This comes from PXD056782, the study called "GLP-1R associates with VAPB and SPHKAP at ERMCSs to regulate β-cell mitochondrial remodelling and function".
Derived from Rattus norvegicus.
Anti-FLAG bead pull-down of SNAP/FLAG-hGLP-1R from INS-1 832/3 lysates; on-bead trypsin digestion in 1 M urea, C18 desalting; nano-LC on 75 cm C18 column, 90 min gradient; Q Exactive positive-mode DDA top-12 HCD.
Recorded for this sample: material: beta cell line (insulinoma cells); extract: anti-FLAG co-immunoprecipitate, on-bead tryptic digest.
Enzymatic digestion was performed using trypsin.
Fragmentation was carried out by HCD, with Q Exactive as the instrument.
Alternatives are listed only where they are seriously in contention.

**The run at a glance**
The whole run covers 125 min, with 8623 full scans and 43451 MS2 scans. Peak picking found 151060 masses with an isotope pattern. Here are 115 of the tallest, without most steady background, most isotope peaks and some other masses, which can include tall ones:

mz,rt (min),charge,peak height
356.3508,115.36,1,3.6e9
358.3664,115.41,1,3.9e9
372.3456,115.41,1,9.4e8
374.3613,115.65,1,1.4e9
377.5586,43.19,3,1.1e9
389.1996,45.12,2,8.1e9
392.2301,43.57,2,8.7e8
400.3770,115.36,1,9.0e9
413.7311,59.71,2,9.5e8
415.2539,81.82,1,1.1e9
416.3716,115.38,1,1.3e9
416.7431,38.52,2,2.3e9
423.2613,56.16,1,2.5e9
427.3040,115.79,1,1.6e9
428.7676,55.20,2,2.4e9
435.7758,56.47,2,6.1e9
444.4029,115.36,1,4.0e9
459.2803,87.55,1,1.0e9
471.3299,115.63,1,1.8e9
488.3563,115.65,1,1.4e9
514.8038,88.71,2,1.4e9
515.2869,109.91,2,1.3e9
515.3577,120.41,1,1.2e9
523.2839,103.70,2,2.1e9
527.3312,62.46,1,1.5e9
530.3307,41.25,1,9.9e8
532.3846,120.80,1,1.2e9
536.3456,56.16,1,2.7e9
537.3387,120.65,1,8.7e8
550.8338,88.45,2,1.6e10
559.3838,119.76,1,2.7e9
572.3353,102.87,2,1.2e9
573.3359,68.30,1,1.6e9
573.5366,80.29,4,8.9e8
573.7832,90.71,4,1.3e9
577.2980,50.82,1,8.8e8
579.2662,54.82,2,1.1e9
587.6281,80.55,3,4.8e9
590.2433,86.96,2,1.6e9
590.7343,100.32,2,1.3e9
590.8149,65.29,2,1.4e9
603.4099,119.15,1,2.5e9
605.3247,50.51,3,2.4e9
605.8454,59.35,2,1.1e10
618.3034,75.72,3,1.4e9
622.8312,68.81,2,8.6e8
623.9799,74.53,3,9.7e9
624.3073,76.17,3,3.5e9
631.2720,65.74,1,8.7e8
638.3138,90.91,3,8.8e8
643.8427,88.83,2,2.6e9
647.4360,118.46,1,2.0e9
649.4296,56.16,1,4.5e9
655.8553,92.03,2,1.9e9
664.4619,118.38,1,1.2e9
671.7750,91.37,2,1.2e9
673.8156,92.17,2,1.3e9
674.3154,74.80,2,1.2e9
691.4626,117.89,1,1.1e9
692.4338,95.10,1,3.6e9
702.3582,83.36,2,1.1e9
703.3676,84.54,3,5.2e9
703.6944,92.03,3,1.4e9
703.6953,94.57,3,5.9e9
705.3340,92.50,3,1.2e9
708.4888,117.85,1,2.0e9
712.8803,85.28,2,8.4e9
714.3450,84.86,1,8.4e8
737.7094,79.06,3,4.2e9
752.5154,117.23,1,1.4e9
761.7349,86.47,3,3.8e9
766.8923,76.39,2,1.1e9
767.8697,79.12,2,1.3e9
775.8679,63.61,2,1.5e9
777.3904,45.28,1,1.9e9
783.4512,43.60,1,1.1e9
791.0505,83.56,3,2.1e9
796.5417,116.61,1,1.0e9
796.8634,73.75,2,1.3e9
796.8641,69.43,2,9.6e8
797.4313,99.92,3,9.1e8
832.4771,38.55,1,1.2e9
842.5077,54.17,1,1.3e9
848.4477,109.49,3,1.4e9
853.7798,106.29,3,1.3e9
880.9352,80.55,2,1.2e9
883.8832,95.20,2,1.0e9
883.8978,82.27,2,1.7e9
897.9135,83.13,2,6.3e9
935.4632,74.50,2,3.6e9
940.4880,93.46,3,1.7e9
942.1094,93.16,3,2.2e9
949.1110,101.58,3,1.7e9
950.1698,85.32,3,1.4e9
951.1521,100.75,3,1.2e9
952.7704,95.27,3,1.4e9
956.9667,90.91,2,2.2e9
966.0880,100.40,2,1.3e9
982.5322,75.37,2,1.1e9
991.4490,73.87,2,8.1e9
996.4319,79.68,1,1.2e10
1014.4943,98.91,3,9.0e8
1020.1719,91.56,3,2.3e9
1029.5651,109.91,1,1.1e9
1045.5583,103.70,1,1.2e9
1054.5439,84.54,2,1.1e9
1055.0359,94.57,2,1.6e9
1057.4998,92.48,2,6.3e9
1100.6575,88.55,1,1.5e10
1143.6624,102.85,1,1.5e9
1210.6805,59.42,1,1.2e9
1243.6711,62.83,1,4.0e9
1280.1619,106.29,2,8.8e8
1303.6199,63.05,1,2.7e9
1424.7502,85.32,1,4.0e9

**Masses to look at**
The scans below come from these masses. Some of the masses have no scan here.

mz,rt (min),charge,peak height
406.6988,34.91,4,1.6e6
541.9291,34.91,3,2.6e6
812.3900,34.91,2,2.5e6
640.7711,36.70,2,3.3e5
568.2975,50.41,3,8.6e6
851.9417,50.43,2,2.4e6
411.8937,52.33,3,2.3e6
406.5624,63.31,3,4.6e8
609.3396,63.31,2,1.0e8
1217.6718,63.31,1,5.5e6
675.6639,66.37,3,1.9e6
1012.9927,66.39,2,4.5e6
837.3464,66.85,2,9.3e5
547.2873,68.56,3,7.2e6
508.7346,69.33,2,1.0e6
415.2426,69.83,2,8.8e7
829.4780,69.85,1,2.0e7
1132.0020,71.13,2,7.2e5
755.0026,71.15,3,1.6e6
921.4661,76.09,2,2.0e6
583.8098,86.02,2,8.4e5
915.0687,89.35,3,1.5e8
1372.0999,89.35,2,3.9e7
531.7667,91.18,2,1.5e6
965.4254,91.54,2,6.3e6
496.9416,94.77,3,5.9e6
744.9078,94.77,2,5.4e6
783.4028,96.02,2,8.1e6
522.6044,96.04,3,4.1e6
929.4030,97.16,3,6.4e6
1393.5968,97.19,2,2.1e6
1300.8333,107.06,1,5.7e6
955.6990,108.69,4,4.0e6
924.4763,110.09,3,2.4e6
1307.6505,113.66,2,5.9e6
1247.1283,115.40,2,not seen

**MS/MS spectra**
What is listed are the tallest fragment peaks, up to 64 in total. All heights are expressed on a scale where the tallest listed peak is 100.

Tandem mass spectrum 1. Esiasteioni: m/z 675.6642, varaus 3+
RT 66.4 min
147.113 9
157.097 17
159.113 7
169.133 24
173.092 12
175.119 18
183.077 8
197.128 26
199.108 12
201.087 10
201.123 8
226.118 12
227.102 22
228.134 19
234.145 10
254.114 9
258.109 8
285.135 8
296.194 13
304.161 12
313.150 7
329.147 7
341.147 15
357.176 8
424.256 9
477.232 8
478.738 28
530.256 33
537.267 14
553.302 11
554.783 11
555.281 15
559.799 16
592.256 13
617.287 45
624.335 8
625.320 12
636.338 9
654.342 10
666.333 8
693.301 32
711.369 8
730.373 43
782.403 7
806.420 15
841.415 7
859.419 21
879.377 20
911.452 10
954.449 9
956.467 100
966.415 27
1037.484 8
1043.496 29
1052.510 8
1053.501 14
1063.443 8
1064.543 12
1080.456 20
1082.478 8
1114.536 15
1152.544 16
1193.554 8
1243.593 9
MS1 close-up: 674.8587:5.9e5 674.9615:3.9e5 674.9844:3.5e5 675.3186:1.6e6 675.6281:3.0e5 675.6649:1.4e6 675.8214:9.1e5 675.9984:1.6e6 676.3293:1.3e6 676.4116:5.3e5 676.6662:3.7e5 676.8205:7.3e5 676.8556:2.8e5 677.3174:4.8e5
Ions assigned: 175.119 y1 +R, 304.161 y2 +E, 530.256 y4 +PE, 617.287 y5 +S, 730.373 y6 +L, 859.419 y7 +E, 956.467 y8 +P, 478.738 y8++, 1043.496 y9 +S, 1114.536 y10 +A, 201.087 b2 +EA, 555.281 b6, 654.342 b7 +V, 782.403 b8 +Q, 911.452 b9 +E, 357.176 y6-NH3++, 183.077 b2-H2O, 254.114 b3-H2O, 341.147 b4-H2O, 537.267 b6-H2O, 636.338 b7-H2O, 173.092 a2, 169.133 PV-CO internal, 197.128 PV internal, 199.108 PE-CO internal, 201.123 LS internal, 227.102 PE internal, 228.134 VQ internal, 258.109 QE internal, 296.194 PVV internal, 329.147 QEA internal, 424.256 PVVQ internal, 624.335 PVVQEA internal
Ranked matches: {"EAASPVVQEASPELSPEER": "very high"}

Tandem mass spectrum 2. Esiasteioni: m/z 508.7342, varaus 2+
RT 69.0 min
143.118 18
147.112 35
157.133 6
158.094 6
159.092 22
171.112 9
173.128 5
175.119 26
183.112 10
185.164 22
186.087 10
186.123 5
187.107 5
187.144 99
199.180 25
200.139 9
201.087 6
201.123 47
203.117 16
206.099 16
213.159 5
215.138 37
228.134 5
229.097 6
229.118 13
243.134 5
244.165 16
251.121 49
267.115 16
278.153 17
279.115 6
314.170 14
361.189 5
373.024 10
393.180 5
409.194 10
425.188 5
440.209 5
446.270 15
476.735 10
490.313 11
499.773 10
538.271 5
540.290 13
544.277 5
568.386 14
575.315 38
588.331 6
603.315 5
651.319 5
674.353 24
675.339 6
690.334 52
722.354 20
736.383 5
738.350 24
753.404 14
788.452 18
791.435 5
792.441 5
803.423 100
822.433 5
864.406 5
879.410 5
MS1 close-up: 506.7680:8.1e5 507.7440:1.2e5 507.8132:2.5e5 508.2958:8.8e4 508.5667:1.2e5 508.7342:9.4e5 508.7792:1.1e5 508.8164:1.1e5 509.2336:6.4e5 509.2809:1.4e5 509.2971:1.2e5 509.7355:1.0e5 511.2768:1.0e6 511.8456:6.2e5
Ions assigned: 147.112 y1 +K, 278.153 y2 +M, 425.188 y3 +M(+15.99), 538.271 y4 +I, 738.350 y6 +AE, 279.115 b2 +MF, 361.189 y3-CH4SO, 603.315 y5-CH4SO, 674.353 y6-CH4SO, 251.121 a2, 476.735 prec-CH4SO++
Ranked matches: {"MFAEIM(+15.99)MK": "moderate", "MFAEIMM(+15.99)K": "very low"}

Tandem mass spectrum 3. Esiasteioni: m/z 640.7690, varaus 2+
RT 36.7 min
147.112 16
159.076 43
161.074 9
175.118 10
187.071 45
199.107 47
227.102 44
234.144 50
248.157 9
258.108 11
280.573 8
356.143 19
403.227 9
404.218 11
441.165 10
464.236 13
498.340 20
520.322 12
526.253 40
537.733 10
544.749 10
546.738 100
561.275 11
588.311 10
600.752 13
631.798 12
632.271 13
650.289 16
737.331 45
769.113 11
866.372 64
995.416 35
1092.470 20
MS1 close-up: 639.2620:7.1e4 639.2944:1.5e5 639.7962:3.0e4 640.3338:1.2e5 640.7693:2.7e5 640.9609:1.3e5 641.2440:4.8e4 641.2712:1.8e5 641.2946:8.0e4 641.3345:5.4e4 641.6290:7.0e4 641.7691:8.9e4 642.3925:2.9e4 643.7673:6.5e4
Ions assigned: 147.112 y1 +K, 234.144 y2 +S, 464.236 y4 +TE, 737.331 y7 +SGE, 866.372 y8 +E, 995.416 y9 +E, 1092.470 y10 +P, 546.738 y10++, 537.733 y10-H2O++, 161.074 a2, 159.076 GE-CO internal, 187.071 GE internal, 199.107 PE-CO internal, 227.102 PE internal, 356.143 PEE internal
Ranked matches: {"GMPEESGETESK": "very high"}

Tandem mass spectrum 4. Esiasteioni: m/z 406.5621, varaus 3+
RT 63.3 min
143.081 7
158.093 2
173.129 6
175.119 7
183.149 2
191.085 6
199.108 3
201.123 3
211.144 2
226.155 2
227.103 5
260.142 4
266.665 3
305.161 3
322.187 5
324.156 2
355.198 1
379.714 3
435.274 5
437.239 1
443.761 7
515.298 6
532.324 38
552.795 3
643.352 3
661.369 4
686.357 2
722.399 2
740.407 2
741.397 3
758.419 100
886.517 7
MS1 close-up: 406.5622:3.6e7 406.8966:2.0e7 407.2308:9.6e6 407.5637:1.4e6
Ions assigned: 175.119 y1 +R, 322.187 y2 +F, 435.274 y3 +L, 532.324 y4 +P, 266.665 y4++, 661.369 y5 +E, 758.419 y6 +P, 379.714 y6++, 886.517 y7 +K, 443.761 y7++, 552.795 y9++ +SM, 201.123 b2 +LS, 686.357 b6, 158.093 y1-NH3, 305.161 y2-NH3, 515.298 y4-NH3, 643.352 y5-H2O, 740.407 y6-H2O, 741.397 y6-NH3, 173.129 a2, 183.149 PL-CO internal, 199.108 PE-CO internal, 211.144 PL internal, 226.155 KP internal, 227.103 PE internal, 260.142 MK internal, 324.156 PEP internal, 355.198 KPE internal, 437.239 PEPL internal
Ranked matches: {"LSMKPEPLFR": "very high"}

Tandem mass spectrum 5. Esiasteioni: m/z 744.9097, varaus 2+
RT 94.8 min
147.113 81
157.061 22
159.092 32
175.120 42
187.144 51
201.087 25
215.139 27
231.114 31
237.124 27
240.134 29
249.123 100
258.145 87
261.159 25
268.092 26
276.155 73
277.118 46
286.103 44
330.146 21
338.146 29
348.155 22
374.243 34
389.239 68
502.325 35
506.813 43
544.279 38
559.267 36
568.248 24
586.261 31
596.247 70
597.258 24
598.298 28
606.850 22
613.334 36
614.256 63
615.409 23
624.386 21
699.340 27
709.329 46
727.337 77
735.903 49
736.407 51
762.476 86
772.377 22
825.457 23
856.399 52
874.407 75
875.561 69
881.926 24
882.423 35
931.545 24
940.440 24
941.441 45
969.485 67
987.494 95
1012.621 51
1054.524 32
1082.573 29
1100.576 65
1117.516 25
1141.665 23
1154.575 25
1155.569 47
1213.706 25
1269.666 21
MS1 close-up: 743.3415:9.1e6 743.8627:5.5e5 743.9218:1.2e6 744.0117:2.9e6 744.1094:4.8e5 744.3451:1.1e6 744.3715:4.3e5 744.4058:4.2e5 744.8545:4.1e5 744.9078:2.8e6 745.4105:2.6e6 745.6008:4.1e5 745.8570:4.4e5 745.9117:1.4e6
Ions assigned: 147.113 y1 +K, 276.155 y2 +E, 389.239 y3 +L, 502.325 y4 +L, 615.409 y5 +L, 762.476 y6 +F, 875.561 y7 +I, 1012.621 y8 +H, 506.813 y8++, 1141.665 y9 +E, 606.850 y10++ +A, 277.118 b2 +EF, 348.155 b3 +A, 614.256 b5 +EH, 727.337 b6 +I, 874.407 b7 +F, 987.494 b8 +L, 1100.576 b9 +L, 258.145 y2-H2O, 330.146 b3-H2O, 596.247 b5-H2O, 709.329 b6-H2O, 856.399 b7-H2O, 969.485 b8-H2O, 1082.573 b9-H2O, 249.123 a2, 586.261 a5, 735.903 prec-H2O++, 201.087 AE internal, 261.159 IF internal, 338.146 AEH internal, 374.243 IFL internal, 736.407 prec-H2O++ 13C
Ranked matches: {"EFAEHIFLLLEK": "very high"}

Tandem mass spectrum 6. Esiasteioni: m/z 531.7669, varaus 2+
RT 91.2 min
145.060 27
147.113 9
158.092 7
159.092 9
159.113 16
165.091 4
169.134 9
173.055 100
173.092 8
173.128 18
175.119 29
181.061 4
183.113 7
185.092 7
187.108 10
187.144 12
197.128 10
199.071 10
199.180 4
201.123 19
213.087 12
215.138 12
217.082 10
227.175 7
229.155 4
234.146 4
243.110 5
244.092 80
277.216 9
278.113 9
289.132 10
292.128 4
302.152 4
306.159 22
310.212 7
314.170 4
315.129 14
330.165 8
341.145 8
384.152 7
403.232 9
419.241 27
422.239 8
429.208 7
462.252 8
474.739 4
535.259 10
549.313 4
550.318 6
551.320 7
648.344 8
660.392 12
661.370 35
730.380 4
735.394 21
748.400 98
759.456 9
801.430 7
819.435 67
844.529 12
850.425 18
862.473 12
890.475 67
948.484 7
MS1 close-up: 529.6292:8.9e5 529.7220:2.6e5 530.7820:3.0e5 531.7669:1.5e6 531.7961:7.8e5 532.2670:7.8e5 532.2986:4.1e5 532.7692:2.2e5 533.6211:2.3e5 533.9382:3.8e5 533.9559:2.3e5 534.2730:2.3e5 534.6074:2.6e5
Ions assigned: 175.119 y1 +R, 306.159 y2 +M, 419.241 y3 +L, 661.370 y5 +EL, 748.400 y6 +S, 819.435 y7 +A, 890.475 y8 +A, 173.055 b1 +(+43.01)-E, 244.092 b2 +A, 315.129 b3 +A, 158.092 y1-NH3, 289.132 y2-NH3, 801.430 y7-H2O, 384.152 b4-H2O, 145.060 a1, 199.071 SE-H2O internal, 199.180 LL-CO internal, 217.082 SE internal, 227.175 LL internal, 330.165 SEL internal
Ranked matches: {"(+43.01)-EAASELLMR": "high"}

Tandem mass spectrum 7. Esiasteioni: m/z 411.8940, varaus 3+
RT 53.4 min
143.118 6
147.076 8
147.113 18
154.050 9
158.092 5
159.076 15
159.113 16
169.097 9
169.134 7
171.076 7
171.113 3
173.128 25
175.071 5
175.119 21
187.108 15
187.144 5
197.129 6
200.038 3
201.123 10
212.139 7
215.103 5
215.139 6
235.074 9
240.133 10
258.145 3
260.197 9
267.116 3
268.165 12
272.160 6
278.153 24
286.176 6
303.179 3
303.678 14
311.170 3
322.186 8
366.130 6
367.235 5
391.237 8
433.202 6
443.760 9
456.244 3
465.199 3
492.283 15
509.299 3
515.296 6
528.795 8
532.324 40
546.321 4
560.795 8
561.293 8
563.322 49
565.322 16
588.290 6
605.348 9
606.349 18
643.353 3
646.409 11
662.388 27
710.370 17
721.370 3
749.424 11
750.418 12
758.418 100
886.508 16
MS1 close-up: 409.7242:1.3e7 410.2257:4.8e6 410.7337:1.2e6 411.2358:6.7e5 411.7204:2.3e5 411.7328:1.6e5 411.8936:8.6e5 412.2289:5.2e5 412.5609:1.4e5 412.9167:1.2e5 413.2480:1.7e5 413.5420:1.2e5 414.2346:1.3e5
Against scan 4, the neutral mass is about 16.00 Da heavier. Recurring here: scan 4's b2, y1, y2, y4, y6, y7 and y7++. Moved by the same mass, divided by the ion's charge: that scan's y9++ to 560.795.
Ions assigned: 175.119 y1 +R, 322.186 y2 +F, 532.324 y4 +PL, 758.418 y6 +PE, 886.508 y7 +K, 443.760 y7++, 560.795 y9++ +SM(+15.99), 201.123 b2 +LS, 158.092 y1-NH3, 515.296 y4-NH3, 643.353 y5-H2O, 528.795 y9-CH4SO++, 278.153 b5-H2O++, 173.128 a2, 561.293 y9++ 13C
Ranked matches: {"LSM(+15.99)KPEPLFR": "very high"}

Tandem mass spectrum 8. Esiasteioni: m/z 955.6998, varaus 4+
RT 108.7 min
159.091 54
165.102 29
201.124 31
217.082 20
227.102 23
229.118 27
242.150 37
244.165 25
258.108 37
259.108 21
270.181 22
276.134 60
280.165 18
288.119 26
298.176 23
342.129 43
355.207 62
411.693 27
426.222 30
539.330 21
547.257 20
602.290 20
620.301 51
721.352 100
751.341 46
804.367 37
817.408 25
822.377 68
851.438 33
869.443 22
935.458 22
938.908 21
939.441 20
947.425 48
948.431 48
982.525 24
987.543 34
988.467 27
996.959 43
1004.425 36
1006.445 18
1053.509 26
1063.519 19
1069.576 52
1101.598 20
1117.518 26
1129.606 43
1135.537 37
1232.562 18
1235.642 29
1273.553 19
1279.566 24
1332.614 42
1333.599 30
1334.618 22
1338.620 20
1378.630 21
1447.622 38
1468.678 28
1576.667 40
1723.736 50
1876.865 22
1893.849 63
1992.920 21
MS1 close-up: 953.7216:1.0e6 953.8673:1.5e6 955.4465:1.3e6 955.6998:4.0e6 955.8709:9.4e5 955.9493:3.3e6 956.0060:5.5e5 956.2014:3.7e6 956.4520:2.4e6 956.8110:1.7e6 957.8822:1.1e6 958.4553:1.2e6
Ions assigned: -
Ranked matches: no peptide assigned

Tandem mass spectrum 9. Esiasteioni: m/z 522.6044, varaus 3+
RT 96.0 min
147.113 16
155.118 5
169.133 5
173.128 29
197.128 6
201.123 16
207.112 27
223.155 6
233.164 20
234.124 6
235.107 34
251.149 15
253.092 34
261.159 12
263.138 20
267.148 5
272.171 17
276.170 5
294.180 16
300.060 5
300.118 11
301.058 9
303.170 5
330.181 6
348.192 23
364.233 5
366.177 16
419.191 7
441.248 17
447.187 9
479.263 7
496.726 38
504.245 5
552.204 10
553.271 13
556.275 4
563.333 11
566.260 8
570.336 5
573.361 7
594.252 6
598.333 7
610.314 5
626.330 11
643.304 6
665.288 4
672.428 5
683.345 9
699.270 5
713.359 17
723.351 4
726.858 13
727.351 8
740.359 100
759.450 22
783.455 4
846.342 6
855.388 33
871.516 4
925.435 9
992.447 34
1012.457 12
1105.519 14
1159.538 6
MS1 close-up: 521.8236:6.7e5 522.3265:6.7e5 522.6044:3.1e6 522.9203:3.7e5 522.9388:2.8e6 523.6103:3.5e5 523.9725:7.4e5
Ions assigned: 147.113 y1 +K, 294.180 y2 +F, 441.248 y3 +F, 556.275 y4 +D, 643.304 y5 +S, 740.359 y6 +P, 855.388 y7 +D, 992.447 y8 +H, 496.726 y8++, 1105.519 y9 +L, 553.271 y9++, 683.345 y11++ +FL, 726.858 y12++ +S, 201.123 b2 +LS, 348.192 b3 +F, 276.170 y2-H2O, 419.191 y7-H2O++, 330.181 b3-H2O, 173.128 a2, 207.112 SF-CO internal, 223.155 LH-CO internal, 233.164 FL-CO internal, 235.107 SF internal, 251.149 LH internal, 253.092 HD internal, 261.159 FL internal, 300.118 DPS internal, 364.233 LLH internal, 366.177 LHD internal, 447.187 PSDF internal, 479.263 LLHD internal, 594.252 PSDFF internal
Ranked matches: {"LSFLLHDPSDFFK": "very high"}

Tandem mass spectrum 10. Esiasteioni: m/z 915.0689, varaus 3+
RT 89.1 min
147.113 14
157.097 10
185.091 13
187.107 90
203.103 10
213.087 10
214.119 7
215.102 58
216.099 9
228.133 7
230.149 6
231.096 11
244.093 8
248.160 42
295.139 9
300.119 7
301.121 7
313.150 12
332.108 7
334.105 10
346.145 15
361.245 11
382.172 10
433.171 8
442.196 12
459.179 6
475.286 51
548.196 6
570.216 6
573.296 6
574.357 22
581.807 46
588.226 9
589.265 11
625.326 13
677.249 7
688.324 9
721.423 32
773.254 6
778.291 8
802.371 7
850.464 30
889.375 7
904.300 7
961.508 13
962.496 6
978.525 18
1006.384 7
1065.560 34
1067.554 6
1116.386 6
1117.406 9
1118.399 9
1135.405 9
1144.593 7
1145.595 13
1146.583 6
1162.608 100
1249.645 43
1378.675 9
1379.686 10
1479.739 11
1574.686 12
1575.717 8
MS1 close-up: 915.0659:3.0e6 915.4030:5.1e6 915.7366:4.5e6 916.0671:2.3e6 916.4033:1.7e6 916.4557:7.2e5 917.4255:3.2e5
Ions assigned: 147.113 y1 +K, 248.160 y2 +T, 361.245 y3 +I, 475.286 y4 +N, 574.357 y5 +V, 721.423 y6 +F, 850.464 y7 +E, 978.525 y8 +Q, 1065.560 y9 +S, 1162.608 y10 +P, 581.807 y10++, 1249.645 y11 +S, 625.326 y11++, 1378.675 y12 +E, 1479.739 y13 +T, 215.102 b2 +DV, 346.145 b3 +M, 433.171 b4 +S, 548.196 b5 +D, 677.249 b6 +E, 778.291 b7 +T, 1006.384 b9 +NN, 1135.405 b10 +E, 230.149 y2-H2O, 961.508 y8-NH3, 1144.593 y10-H2O, 1145.595 y10-NH3, 573.296 y10-NH3++, 1117.406 b10-H2O, 1118.399 b10-NH3, 187.107 a2, 157.097 SP-CO internal, 185.091 SP internal, 203.103 ET-CO internal, 213.087 ET-H2O internal, 214.119 VN internal, 216.099 TN internal, 228.133 NI internal, 231.096 ET internal, 244.093 NE internal, 295.139 PSQ-H2O internal, 313.150 PSQ internal, 332.108 SDE internal, 334.105 MSD internal, 442.196 PSQE internal, 459.179 ETNN internal, 589.265 PSQEF internal, 688.324 PSQEFV internal, 1379.686 y12 13C
Ranked matches: {"DVMSDETNNEETESPSQEFVNITK": "very high"}

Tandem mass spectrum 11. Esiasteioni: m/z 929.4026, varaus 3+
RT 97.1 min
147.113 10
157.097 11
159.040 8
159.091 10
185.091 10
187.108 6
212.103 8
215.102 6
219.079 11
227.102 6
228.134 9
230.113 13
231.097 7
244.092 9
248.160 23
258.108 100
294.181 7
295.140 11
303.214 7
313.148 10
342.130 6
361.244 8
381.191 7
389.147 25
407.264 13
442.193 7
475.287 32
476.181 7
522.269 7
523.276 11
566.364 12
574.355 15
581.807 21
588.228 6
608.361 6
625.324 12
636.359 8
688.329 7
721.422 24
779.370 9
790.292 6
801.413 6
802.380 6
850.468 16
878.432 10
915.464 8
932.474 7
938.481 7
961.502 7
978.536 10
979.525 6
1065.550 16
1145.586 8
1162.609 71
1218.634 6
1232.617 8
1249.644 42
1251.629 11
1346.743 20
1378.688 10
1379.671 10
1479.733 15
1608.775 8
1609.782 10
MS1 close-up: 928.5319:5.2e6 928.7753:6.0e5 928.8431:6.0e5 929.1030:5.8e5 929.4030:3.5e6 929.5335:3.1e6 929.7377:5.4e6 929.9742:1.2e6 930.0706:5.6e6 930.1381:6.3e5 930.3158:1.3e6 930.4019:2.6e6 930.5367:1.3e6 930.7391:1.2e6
Relative to scan 10, the neutral mass is about 43.00 Da heavier. Recurring here: that scan's y7, y9, y10, y10++, y11, y11++, y12 and y13. Shifted by that mass: scan 10's b2 to 258.108, b3 to 389.147, b4 to 476.181.
Ions assigned: 147.113 y1 +K, 248.160 y2 +T, 361.244 y3 +I, 475.287 y4 +N, 574.355 y5 +V, 721.422 y6 +F, 850.468 y7 +E, 1065.550 y9 +SQ, 1162.609 y10 +P, 581.807 y10++, 1249.644 y11 +S, 625.324 y11++, 1378.688 y12 +E, 1479.733 y13 +T, 1608.775 y14 +E, 159.040 b1 +(+43.01)-D, 258.108 b2 +V, 389.147 b3 +M, 476.181 b4 +S, 961.502 y8-NH3, 1145.586 y10-NH3, 1232.617 y11-NH3, 230.113 a2, 157.097 SP-CO internal, 185.091 SP internal, 219.079 MS internal, 228.134 NI internal, 231.097 ET internal, 244.092 NE internal, 295.140 PSQ-H2O internal, 313.148 PSQ internal, 442.193 PSQE internal, 688.329 PSQEFV internal, 1609.782 y14 13C
Ranked matches: {"(+43.01)-DVMSDETNNEETESPSQEFVNITK": "high"}

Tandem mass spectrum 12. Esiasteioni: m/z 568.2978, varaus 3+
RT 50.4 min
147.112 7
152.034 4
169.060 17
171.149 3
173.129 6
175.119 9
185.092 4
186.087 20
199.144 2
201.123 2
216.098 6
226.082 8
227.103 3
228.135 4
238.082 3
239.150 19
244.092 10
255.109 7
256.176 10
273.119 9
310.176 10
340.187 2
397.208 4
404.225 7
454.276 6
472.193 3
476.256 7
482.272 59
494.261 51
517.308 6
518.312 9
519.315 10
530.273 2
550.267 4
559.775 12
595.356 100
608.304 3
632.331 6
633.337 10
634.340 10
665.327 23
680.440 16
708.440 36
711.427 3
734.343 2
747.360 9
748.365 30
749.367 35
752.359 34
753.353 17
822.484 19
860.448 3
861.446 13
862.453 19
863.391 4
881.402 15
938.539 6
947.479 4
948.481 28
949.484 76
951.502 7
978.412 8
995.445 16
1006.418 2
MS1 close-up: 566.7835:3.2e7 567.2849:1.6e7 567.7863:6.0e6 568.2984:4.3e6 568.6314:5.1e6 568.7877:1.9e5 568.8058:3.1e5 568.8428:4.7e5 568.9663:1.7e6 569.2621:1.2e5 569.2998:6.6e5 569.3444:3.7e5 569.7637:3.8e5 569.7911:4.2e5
Ions assigned: 147.112 y1 +K, 310.176 y2 +Y, 397.208 y3 +S, 494.261 y4 +P, 608.304 y5 +N, 665.327 y6 +G, 752.359 y7 +S, 881.402 y8 +E, 995.445 y9 +N, 256.176 b2 +VR, 482.272 b4 +PE, 595.356 b5 +I, 708.440 b6 +I, 822.484 b7 +N, 734.343 y7-H2O, 863.391 y8-H2O, 978.412 y9-NH3, 239.150 b2-NH3, 454.276 a4, 185.092 PS internal, 216.098 NE-CO internal, 226.082 NE-H2O internal, 227.103 PE internal, 228.135 IN internal, 244.092 NE internal, 340.187 PEI internal
Ranked matches: {"VRPEIINESGNPSYK": "very high"}
Likely also present: GQSLDDLQTR, charge 2, m/z 566.78; its peaks: 175.119 y1, 186.087 b2, 273.119 b3, 404.225 y3, 517.308 y4, 747.360 y6, 860.448 y7, 947.479 y8

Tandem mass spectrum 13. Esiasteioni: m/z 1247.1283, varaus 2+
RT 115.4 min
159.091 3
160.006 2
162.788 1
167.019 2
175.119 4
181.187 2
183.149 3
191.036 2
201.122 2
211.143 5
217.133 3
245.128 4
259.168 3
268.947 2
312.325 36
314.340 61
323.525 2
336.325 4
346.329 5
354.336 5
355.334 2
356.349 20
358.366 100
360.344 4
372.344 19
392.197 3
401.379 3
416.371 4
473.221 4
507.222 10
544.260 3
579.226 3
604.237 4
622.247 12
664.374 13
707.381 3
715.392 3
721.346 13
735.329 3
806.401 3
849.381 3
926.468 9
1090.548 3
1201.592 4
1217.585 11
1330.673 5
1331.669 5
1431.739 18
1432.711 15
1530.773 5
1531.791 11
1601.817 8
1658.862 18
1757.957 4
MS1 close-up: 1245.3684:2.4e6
Ions assigned: -
Ranked matches: unknown

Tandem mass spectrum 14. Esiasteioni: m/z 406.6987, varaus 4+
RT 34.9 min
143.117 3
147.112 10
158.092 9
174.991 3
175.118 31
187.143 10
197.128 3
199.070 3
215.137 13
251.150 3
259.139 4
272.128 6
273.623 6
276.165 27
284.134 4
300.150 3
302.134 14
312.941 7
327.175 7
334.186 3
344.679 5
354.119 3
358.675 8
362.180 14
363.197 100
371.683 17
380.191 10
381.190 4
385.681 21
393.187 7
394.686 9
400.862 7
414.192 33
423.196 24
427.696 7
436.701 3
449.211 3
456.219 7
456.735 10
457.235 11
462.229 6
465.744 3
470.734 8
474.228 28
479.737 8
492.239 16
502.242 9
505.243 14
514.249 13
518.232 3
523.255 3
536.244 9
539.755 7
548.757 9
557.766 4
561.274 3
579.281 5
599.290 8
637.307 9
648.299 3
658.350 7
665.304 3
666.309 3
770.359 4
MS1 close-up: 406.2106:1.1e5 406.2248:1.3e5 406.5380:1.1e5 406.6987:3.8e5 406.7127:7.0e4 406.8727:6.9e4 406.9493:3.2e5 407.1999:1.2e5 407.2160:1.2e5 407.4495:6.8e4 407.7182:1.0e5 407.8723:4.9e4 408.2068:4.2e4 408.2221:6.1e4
Ions assigned: 175.118 y1 +R, 276.165 y2 +T, 363.197 y3 +S, 492.239 y4 +E, 380.191 b3 +ELH, 394.686 b7++, 423.196 b8++ +G, 479.737 b9++ +L, 523.255 b10++ +S, 158.092 y1-NH3, 259.139 y2-NH3, 474.228 y4-H2O, 381.190 y7-H2O++, 362.180 b3-H2O, 449.211 b4-H2O, 536.244 b5-H2O, 770.359 b7-H2O, 385.681 b7-H2O++, 414.192 b8-H2O++, 470.734 b9-H2O++, 514.249 b10-H2O++, 557.766 b11-H2O++, 215.137 a2, 251.150 LH internal
Ranked matches: {"ELHSSPHGLSSESTR": "very high"}

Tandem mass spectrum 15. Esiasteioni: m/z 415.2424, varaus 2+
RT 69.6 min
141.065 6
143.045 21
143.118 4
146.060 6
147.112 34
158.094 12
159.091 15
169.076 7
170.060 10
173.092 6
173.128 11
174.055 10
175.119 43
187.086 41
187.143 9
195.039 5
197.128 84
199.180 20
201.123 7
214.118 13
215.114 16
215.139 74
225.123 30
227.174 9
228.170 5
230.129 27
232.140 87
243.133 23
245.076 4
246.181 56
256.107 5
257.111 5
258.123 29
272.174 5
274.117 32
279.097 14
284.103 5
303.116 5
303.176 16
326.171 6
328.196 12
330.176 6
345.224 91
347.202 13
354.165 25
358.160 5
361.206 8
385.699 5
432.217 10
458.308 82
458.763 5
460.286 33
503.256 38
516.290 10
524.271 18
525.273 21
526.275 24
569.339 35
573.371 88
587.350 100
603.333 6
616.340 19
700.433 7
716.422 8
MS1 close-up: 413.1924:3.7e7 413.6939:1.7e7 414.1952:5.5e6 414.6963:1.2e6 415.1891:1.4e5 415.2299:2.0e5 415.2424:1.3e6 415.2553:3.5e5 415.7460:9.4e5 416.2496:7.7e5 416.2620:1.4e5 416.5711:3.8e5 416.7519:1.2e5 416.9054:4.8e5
Ions assigned: 175.119 y1 +R, 232.140 y2 +G, 345.224 y3 +L, 458.308 y4 +L, 587.350 y5 +E, 700.433 y6 +L, 243.133 b2 +EL, 158.094 y1-NH3, 215.114 y2-NH3, 328.196 y3-NH3, 569.339 y5-H2O, 225.123 b2-H2O, 354.165 b3-H2O, 215.139 a2, 199.180 LL-CO internal, 227.174 LL internal
Ranked matches: {"ELELLGR": "very high"}

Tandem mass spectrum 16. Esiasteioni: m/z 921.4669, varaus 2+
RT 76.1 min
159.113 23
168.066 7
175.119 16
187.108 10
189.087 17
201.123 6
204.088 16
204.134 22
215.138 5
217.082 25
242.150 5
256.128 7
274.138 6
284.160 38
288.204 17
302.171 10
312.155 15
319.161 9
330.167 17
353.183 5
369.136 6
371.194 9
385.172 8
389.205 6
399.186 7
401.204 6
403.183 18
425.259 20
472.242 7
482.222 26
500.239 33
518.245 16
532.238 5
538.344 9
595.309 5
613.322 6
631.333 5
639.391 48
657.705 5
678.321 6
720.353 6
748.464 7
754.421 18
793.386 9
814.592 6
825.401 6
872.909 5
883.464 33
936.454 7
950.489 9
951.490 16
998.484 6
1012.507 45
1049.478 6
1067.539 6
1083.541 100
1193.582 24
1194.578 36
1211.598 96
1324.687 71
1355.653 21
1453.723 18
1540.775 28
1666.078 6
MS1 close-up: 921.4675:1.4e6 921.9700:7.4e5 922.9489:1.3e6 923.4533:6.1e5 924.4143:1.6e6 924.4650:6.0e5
Ions assigned: 175.119 y1 +R, 288.204 y2 +L, 425.259 y3 +H, 538.344 y4 +L, 639.391 y5 +T, 754.421 y6 +D, 883.464 y7 +E, 1012.507 y8 +E, 1083.541 y9 +A, 1211.598 y10 +Q, 1324.687 y11 +I, 1453.723 y12 +E, 1540.775 y13 +S, 189.087 b2 +TS, 302.171 b3 +L, 389.205 b4 +S, 518.245 b5 +E, 631.333 b6 +I, 1193.582 y10-H2O, 1194.578 y10-NH3, 284.160 b3-H2O, 371.194 b4-H2O, 500.239 b5-H2O, 613.322 b6-H2O, 825.401 b15-H2O++, 201.123 SL internal, 215.138 TL internal, 217.082 SE internal, 242.150 IQ internal, 312.155 LSE-H2O internal, 330.167 LSE internal
Ranked matches: {"TSLSEIQAEEDTLHLR": "very high"}

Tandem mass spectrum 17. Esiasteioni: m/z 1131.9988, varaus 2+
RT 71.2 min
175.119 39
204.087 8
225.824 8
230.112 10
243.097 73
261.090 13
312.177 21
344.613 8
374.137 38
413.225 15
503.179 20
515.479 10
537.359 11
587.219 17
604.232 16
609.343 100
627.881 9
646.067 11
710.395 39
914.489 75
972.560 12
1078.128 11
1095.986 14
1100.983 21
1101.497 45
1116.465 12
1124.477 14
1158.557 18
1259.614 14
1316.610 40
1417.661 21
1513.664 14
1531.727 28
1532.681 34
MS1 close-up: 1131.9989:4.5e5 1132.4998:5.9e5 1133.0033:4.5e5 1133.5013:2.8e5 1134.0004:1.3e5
Ions assigned: 175.119 y1 +R, 312.177 y2 +H, 413.225 y3 +T, 609.343 y5 +PV, 710.395 y6 +T, 914.489 y8 +GF, 1158.557 y10 +ED, 1259.614 y11 +T, 1316.610 y12 +G, 1417.661 y13 +T, 1531.727 y14 +N, 243.097 b2 +(+42.01)-AE, 374.137 b3 +M, 503.179 b4 +E, 604.232 b5 +T, 230.112 TQ internal, 261.090 EM internal
Ranked matches: {"(+42.01)-AEMETQNTGTEDGFTPVTHR": "very high"}

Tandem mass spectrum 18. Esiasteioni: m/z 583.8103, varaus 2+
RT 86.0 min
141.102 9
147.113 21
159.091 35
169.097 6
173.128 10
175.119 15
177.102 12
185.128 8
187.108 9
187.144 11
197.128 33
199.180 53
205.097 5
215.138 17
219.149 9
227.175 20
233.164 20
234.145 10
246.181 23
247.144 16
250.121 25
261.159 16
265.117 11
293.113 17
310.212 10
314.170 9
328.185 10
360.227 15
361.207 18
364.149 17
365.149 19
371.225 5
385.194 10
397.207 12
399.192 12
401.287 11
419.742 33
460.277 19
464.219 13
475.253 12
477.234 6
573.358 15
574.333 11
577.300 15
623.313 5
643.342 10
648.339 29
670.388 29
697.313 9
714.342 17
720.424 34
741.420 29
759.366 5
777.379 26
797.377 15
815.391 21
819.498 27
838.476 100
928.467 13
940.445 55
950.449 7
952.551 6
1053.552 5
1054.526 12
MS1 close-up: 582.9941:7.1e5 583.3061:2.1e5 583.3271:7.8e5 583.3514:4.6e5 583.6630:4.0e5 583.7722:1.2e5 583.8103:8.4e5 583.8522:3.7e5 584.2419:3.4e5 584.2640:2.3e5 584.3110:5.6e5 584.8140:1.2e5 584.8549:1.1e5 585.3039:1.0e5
Ions assigned: 147.113 y1 +K, 250.121 y2 +C, 365.149 y3 +D, 464.219 y4 +V, 577.300 y5 +L, 648.339 y6 +A, 777.379 y7 +E, 940.445 y8 +Y, 227.175 b2 +LL, 759.366 y7-H2O, 199.180 a2, 314.170 EAL internal, 328.185 LVD internal, 364.149 YEA internal, 477.234 LYEA internal
Ranked matches: {"LLYEALVDCK": "very high"}

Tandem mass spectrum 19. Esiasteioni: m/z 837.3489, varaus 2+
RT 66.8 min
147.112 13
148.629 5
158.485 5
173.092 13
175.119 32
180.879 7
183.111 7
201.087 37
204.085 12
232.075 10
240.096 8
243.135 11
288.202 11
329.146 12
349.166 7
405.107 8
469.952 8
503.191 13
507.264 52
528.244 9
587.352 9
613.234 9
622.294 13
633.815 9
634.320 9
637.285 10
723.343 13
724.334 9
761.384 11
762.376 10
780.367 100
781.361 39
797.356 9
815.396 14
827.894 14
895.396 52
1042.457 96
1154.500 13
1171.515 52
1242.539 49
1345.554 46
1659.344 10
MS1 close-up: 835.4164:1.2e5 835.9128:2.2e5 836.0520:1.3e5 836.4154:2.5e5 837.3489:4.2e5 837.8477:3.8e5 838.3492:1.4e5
Ions assigned: 175.119 y1 +R, 507.264 y4 +FQG, 622.294 y5 +D, 723.343 y6 +T, 780.367 y7 +G, 895.396 y8 +D, 1042.457 y9 +F, 1171.515 y10 +E, 1242.539 y11 +A, 1345.554 y12 +C, 201.087 b2 +AE, 329.146 b3 +Q, 503.191 b5 +CA, 173.092 a2, 232.075 QC internal
Ranked matches: {"AEQCAEFDGTDFQGR": "very high"}

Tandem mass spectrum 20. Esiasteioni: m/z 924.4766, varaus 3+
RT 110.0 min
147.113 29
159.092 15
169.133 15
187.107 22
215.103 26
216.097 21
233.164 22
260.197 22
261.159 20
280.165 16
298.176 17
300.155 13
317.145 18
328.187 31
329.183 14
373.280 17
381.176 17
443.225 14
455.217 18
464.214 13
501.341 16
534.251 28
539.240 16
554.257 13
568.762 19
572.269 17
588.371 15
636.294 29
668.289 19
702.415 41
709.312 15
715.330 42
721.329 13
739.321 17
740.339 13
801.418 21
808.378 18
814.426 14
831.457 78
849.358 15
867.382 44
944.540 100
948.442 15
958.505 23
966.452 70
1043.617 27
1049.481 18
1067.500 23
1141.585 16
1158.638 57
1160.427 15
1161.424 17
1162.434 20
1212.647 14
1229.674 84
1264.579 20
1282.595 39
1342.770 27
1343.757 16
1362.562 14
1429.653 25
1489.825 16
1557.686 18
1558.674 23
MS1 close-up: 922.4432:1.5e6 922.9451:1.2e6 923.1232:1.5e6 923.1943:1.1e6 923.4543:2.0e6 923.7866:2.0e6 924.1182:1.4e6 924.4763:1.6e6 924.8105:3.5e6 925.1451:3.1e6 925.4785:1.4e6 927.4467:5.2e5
Ions assigned: 147.113 y1 +K, 260.197 y2 +I, 373.280 y3 +I, 501.341 y4 +Q, 588.371 y5 +S, 702.415 y6 +N, 831.457 y7 +E, 944.540 y8 +I, 1043.617 y9 +V, 1158.638 y10 +D, 1229.674 y11 +A, 1342.770 y12 +I, 1489.825 y13 +F, 539.240 b6, 668.289 b7 +E, 739.321 b8 +A, 867.382 b9 +Q, 966.452 b10 +V, 1067.500 b11 +T, 1282.595 b13 +SQ, 1429.653 b14 +F, 814.426 y7-NH3, 1212.647 y11-NH3, 948.442 b10-H2O, 1049.481 b11-H2O, 1264.579 b13-H2O, 187.107 DV-CO internal, 215.103 DV internal, 216.097 SQ internal, 233.164 FI-CO internal, 261.159 FI internal, 300.155 IAD internal, 317.145 TSQ internal, 328.187 DVI internal, 329.183 QVT internal, 381.176 PPGE internal, 443.225 NSQI internal, 464.214 TSQF internal
Ranked matches: {"TGPPGEEAQVTSQFIADVIENSQIIK": "very high"}

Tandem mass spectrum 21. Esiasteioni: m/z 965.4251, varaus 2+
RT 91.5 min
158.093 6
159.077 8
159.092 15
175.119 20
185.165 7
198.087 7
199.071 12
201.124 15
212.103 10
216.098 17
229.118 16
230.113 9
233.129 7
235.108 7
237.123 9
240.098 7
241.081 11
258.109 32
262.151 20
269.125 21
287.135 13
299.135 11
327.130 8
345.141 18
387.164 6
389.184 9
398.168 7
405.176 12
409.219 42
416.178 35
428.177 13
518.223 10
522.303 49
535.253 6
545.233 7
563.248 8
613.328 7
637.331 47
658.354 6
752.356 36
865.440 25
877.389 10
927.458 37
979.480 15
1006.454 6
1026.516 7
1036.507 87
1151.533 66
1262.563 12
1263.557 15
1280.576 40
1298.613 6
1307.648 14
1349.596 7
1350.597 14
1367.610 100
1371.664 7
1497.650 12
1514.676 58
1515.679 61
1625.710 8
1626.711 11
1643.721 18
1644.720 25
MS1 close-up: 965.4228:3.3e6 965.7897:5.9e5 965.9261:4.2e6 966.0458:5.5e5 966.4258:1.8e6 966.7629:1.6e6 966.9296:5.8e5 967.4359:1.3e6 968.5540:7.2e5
Ions assigned: 175.119 y1 +R, 262.151 y2 +S, 409.219 y3 +F, 522.303 y4 +I, 637.331 y5 +D, 752.356 y6 +D, 865.440 y7 +L, 979.480 y8 +N, 1036.507 y9 +G, 1151.533 y10 +D, 1280.576 y11 +E, 1367.610 y12 +S, 1514.676 y13 +F, 1643.721 y14 +E, 159.077 b2 +AS, 287.135 b3 +Q, 416.178 b4 +E, 563.248 b5 +F, 158.093 y1-NH3, 1262.563 y11-H2O, 1263.557 y11-NH3, 1349.596 y12-H2O, 1497.650 y13-NH3, 1625.710 y14-H2O, 877.389 y15-H2O++, 269.125 b3-H2O, 398.168 b4-H2O, 545.233 b5-H2O, 535.253 a5, 198.087 SQ-H2O internal, 201.124 LD-CO internal, 216.098 SQ internal, 229.118 LD internal, 230.113 QE-CO internal, 235.108 FS internal, 240.098 QE-H2O internal, 258.109 QE internal, 327.130 SQE-H2O internal, 345.141 SQE internal, 387.164 QEF-H2O internal, 405.176 QEF internal, 1515.679 y13 13C, 1626.711 y14-H2O 13C, 1644.720 y14 13C
Ranked matches: {"ASQEFSEDGNLDDIFSR": "very high"}

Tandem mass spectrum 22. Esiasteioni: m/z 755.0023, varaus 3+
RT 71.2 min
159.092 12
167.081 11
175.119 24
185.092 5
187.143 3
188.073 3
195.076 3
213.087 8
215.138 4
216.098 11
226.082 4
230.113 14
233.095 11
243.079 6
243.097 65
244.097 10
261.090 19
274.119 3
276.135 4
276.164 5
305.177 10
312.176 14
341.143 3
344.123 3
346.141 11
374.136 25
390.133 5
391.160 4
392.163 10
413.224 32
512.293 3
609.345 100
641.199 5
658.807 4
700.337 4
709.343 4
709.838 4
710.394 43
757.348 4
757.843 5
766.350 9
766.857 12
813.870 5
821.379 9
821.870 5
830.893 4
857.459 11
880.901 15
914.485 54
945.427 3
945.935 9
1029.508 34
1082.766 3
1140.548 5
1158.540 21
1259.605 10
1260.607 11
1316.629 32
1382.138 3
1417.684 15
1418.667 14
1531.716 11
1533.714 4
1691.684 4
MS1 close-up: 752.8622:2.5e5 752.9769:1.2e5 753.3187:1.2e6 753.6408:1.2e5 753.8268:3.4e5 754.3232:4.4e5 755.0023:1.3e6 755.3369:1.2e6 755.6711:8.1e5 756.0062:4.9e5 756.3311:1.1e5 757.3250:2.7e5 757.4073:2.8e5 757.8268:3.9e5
Same neutral mass as scan 17, in a different charge state and at about the same time. The peaks in common include that scan's y5, y6, y8, y10, y11, y12, y13 and y14.
Ions assigned: 175.119 y1 +R, 312.176 y2 +H, 413.224 y3 +T, 512.293 y4 +V, 609.345 y5 +P, 305.177 y5++, 710.394 y6 +T, 857.459 y7 +F, 914.485 y8 +G, 1029.508 y9 +D, 1158.540 y10 +E, 1259.605 y11 +T, 1316.629 y12 +G, 658.807 y12++, 1417.684 y13 +T, 709.343 y13++, 1531.716 y14 +N, 766.350 y14++, 880.901 y16++ +TQ, 945.427 y17++ +E, 243.097 b2 +(+42.01)-AE, 374.136 b3 +M, 1140.548 y10-H2O, 700.337 y13-H2O++, 757.348 y14-H2O++, 757.843 y14-NH3++, 821.379 y15-H2O++, 821.870 y15-NH3++, 346.141 a3, 216.098 NT internal, 230.113 TQ internal, 233.095 EM-CO internal, 243.079 EM-H2O internal, 261.090 EM internal, 390.133 EME internal, 766.857 y14++ 13C, 1260.607 y11 13C
Ranked matches: {"(+42.01)-AEMETQNTGTEDGFTPVTHR": "very high"}

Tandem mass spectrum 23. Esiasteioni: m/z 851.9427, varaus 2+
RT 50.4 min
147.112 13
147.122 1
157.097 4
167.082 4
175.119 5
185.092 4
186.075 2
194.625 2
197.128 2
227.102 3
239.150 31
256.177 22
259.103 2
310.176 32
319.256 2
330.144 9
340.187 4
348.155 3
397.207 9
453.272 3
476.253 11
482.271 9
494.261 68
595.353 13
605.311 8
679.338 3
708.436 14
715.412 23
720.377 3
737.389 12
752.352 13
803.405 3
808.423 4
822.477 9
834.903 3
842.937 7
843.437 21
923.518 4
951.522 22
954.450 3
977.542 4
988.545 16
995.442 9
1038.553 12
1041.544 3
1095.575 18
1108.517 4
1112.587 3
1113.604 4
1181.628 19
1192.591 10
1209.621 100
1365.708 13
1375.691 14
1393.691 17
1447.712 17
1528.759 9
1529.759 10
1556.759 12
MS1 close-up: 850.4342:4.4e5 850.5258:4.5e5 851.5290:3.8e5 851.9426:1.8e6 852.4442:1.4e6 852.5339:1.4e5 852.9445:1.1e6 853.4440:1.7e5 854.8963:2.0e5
Same neutral mass as scan 12, at another charge and at about the same time. Shared peaks include that scan's b6, b7, y1, y2, y3, y4, y7 and y9.
Ions assigned: 147.112 y1 +K, 310.176 y2 +Y, 397.207 y3 +S, 494.261 y4 +P, 752.352 y7 +SGN, 995.442 y9 +NE, 1108.517 y10 +I, 1447.712 y13 +PEI, 256.177 b2 +VR, 482.271 b4 +PE, 595.353 b5 +I, 708.436 b6 +I, 822.477 b7 +N, 951.522 b8 +E, 1038.553 b9 +S, 1095.575 b10 +G, 1209.621 b11 +N, 605.311 b11++, 1393.691 b13 +PS, 1556.759 b14 +Y, 476.253 y4-H2O, 239.150 b2-NH3, 1192.591 b11-NH3, 1375.691 b13-H2O, 1181.628 a11, 1365.708 a13, 842.937 prec-H2O++, 843.437 prec-NH3++, 157.097 PS-CO internal, 167.082 PS-H2O internal, 185.092 PS internal, 227.102 PE internal, 259.103 SGN internal, 330.144 PSY-H2O internal, 340.187 PEI internal, 348.155 PSY internal, 453.272 PEII internal
Ranked matches: {"VRPEIINESGNPSYK": "very high"}

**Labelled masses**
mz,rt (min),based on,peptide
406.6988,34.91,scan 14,ELHSSPHGLSSESTR
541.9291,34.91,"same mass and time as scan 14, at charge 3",ELHSSPHGLSSESTR
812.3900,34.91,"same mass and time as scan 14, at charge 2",ELHSSPHGLSSESTR
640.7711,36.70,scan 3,GMPEESGETESK
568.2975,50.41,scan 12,VRPEIINESGNPSYK
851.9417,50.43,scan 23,VRPEIINESGNPSYK
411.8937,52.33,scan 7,LSM(+15.99)KPEPLFR
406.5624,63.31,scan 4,LSMKPEPLFR
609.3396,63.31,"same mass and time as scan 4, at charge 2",LSMKPEPLFR
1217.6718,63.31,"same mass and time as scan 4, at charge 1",LSMKPEPLFR
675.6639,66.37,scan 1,EAASPVVQEASPELSPEER
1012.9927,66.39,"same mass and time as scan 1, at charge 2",EAASPVVQEASPELSPEER
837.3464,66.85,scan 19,AEQCAEFDGTDFQGR
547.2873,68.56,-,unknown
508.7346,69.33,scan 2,MFAEIM(+15.99)MK (site uncertain)
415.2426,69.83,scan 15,ELELLGR
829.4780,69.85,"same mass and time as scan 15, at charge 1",ELELLGR
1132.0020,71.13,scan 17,(+42.01)-AEMETQNTGTEDGFTPVTHR
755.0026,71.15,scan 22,(+42.01)-AEMETQNTGTEDGFTPVTHR
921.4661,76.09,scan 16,TSLSEIQAEEDTLHLR
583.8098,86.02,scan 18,LLYEALVDCK
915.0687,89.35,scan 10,DVMSDETNNEETESPSQEFVNITK
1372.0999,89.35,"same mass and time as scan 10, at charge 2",DVMSDETNNEETESPSQEFVNITK
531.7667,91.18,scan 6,(+43.01)-EAASELLMR
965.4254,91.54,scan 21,ASQEFSEDGNLDDIFSR
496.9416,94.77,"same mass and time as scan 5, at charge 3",EFAEHIFLLLEK
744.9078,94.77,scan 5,EFAEHIFLLLEK
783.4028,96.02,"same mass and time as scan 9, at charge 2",LSFLLHDPSDFFK
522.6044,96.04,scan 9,LSFLLHDPSDFFK
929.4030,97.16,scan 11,(+43.01)-DVMSDETNNEETESPSQEFVNITK
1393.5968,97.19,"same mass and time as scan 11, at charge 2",(+43.01)-DVMSDETNNEETESPSQEFVNITK
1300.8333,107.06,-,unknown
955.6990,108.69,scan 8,unknown
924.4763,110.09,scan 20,TGPPGEEAQVTSQFIADVIENSQIIK
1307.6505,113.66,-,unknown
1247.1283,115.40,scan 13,unknown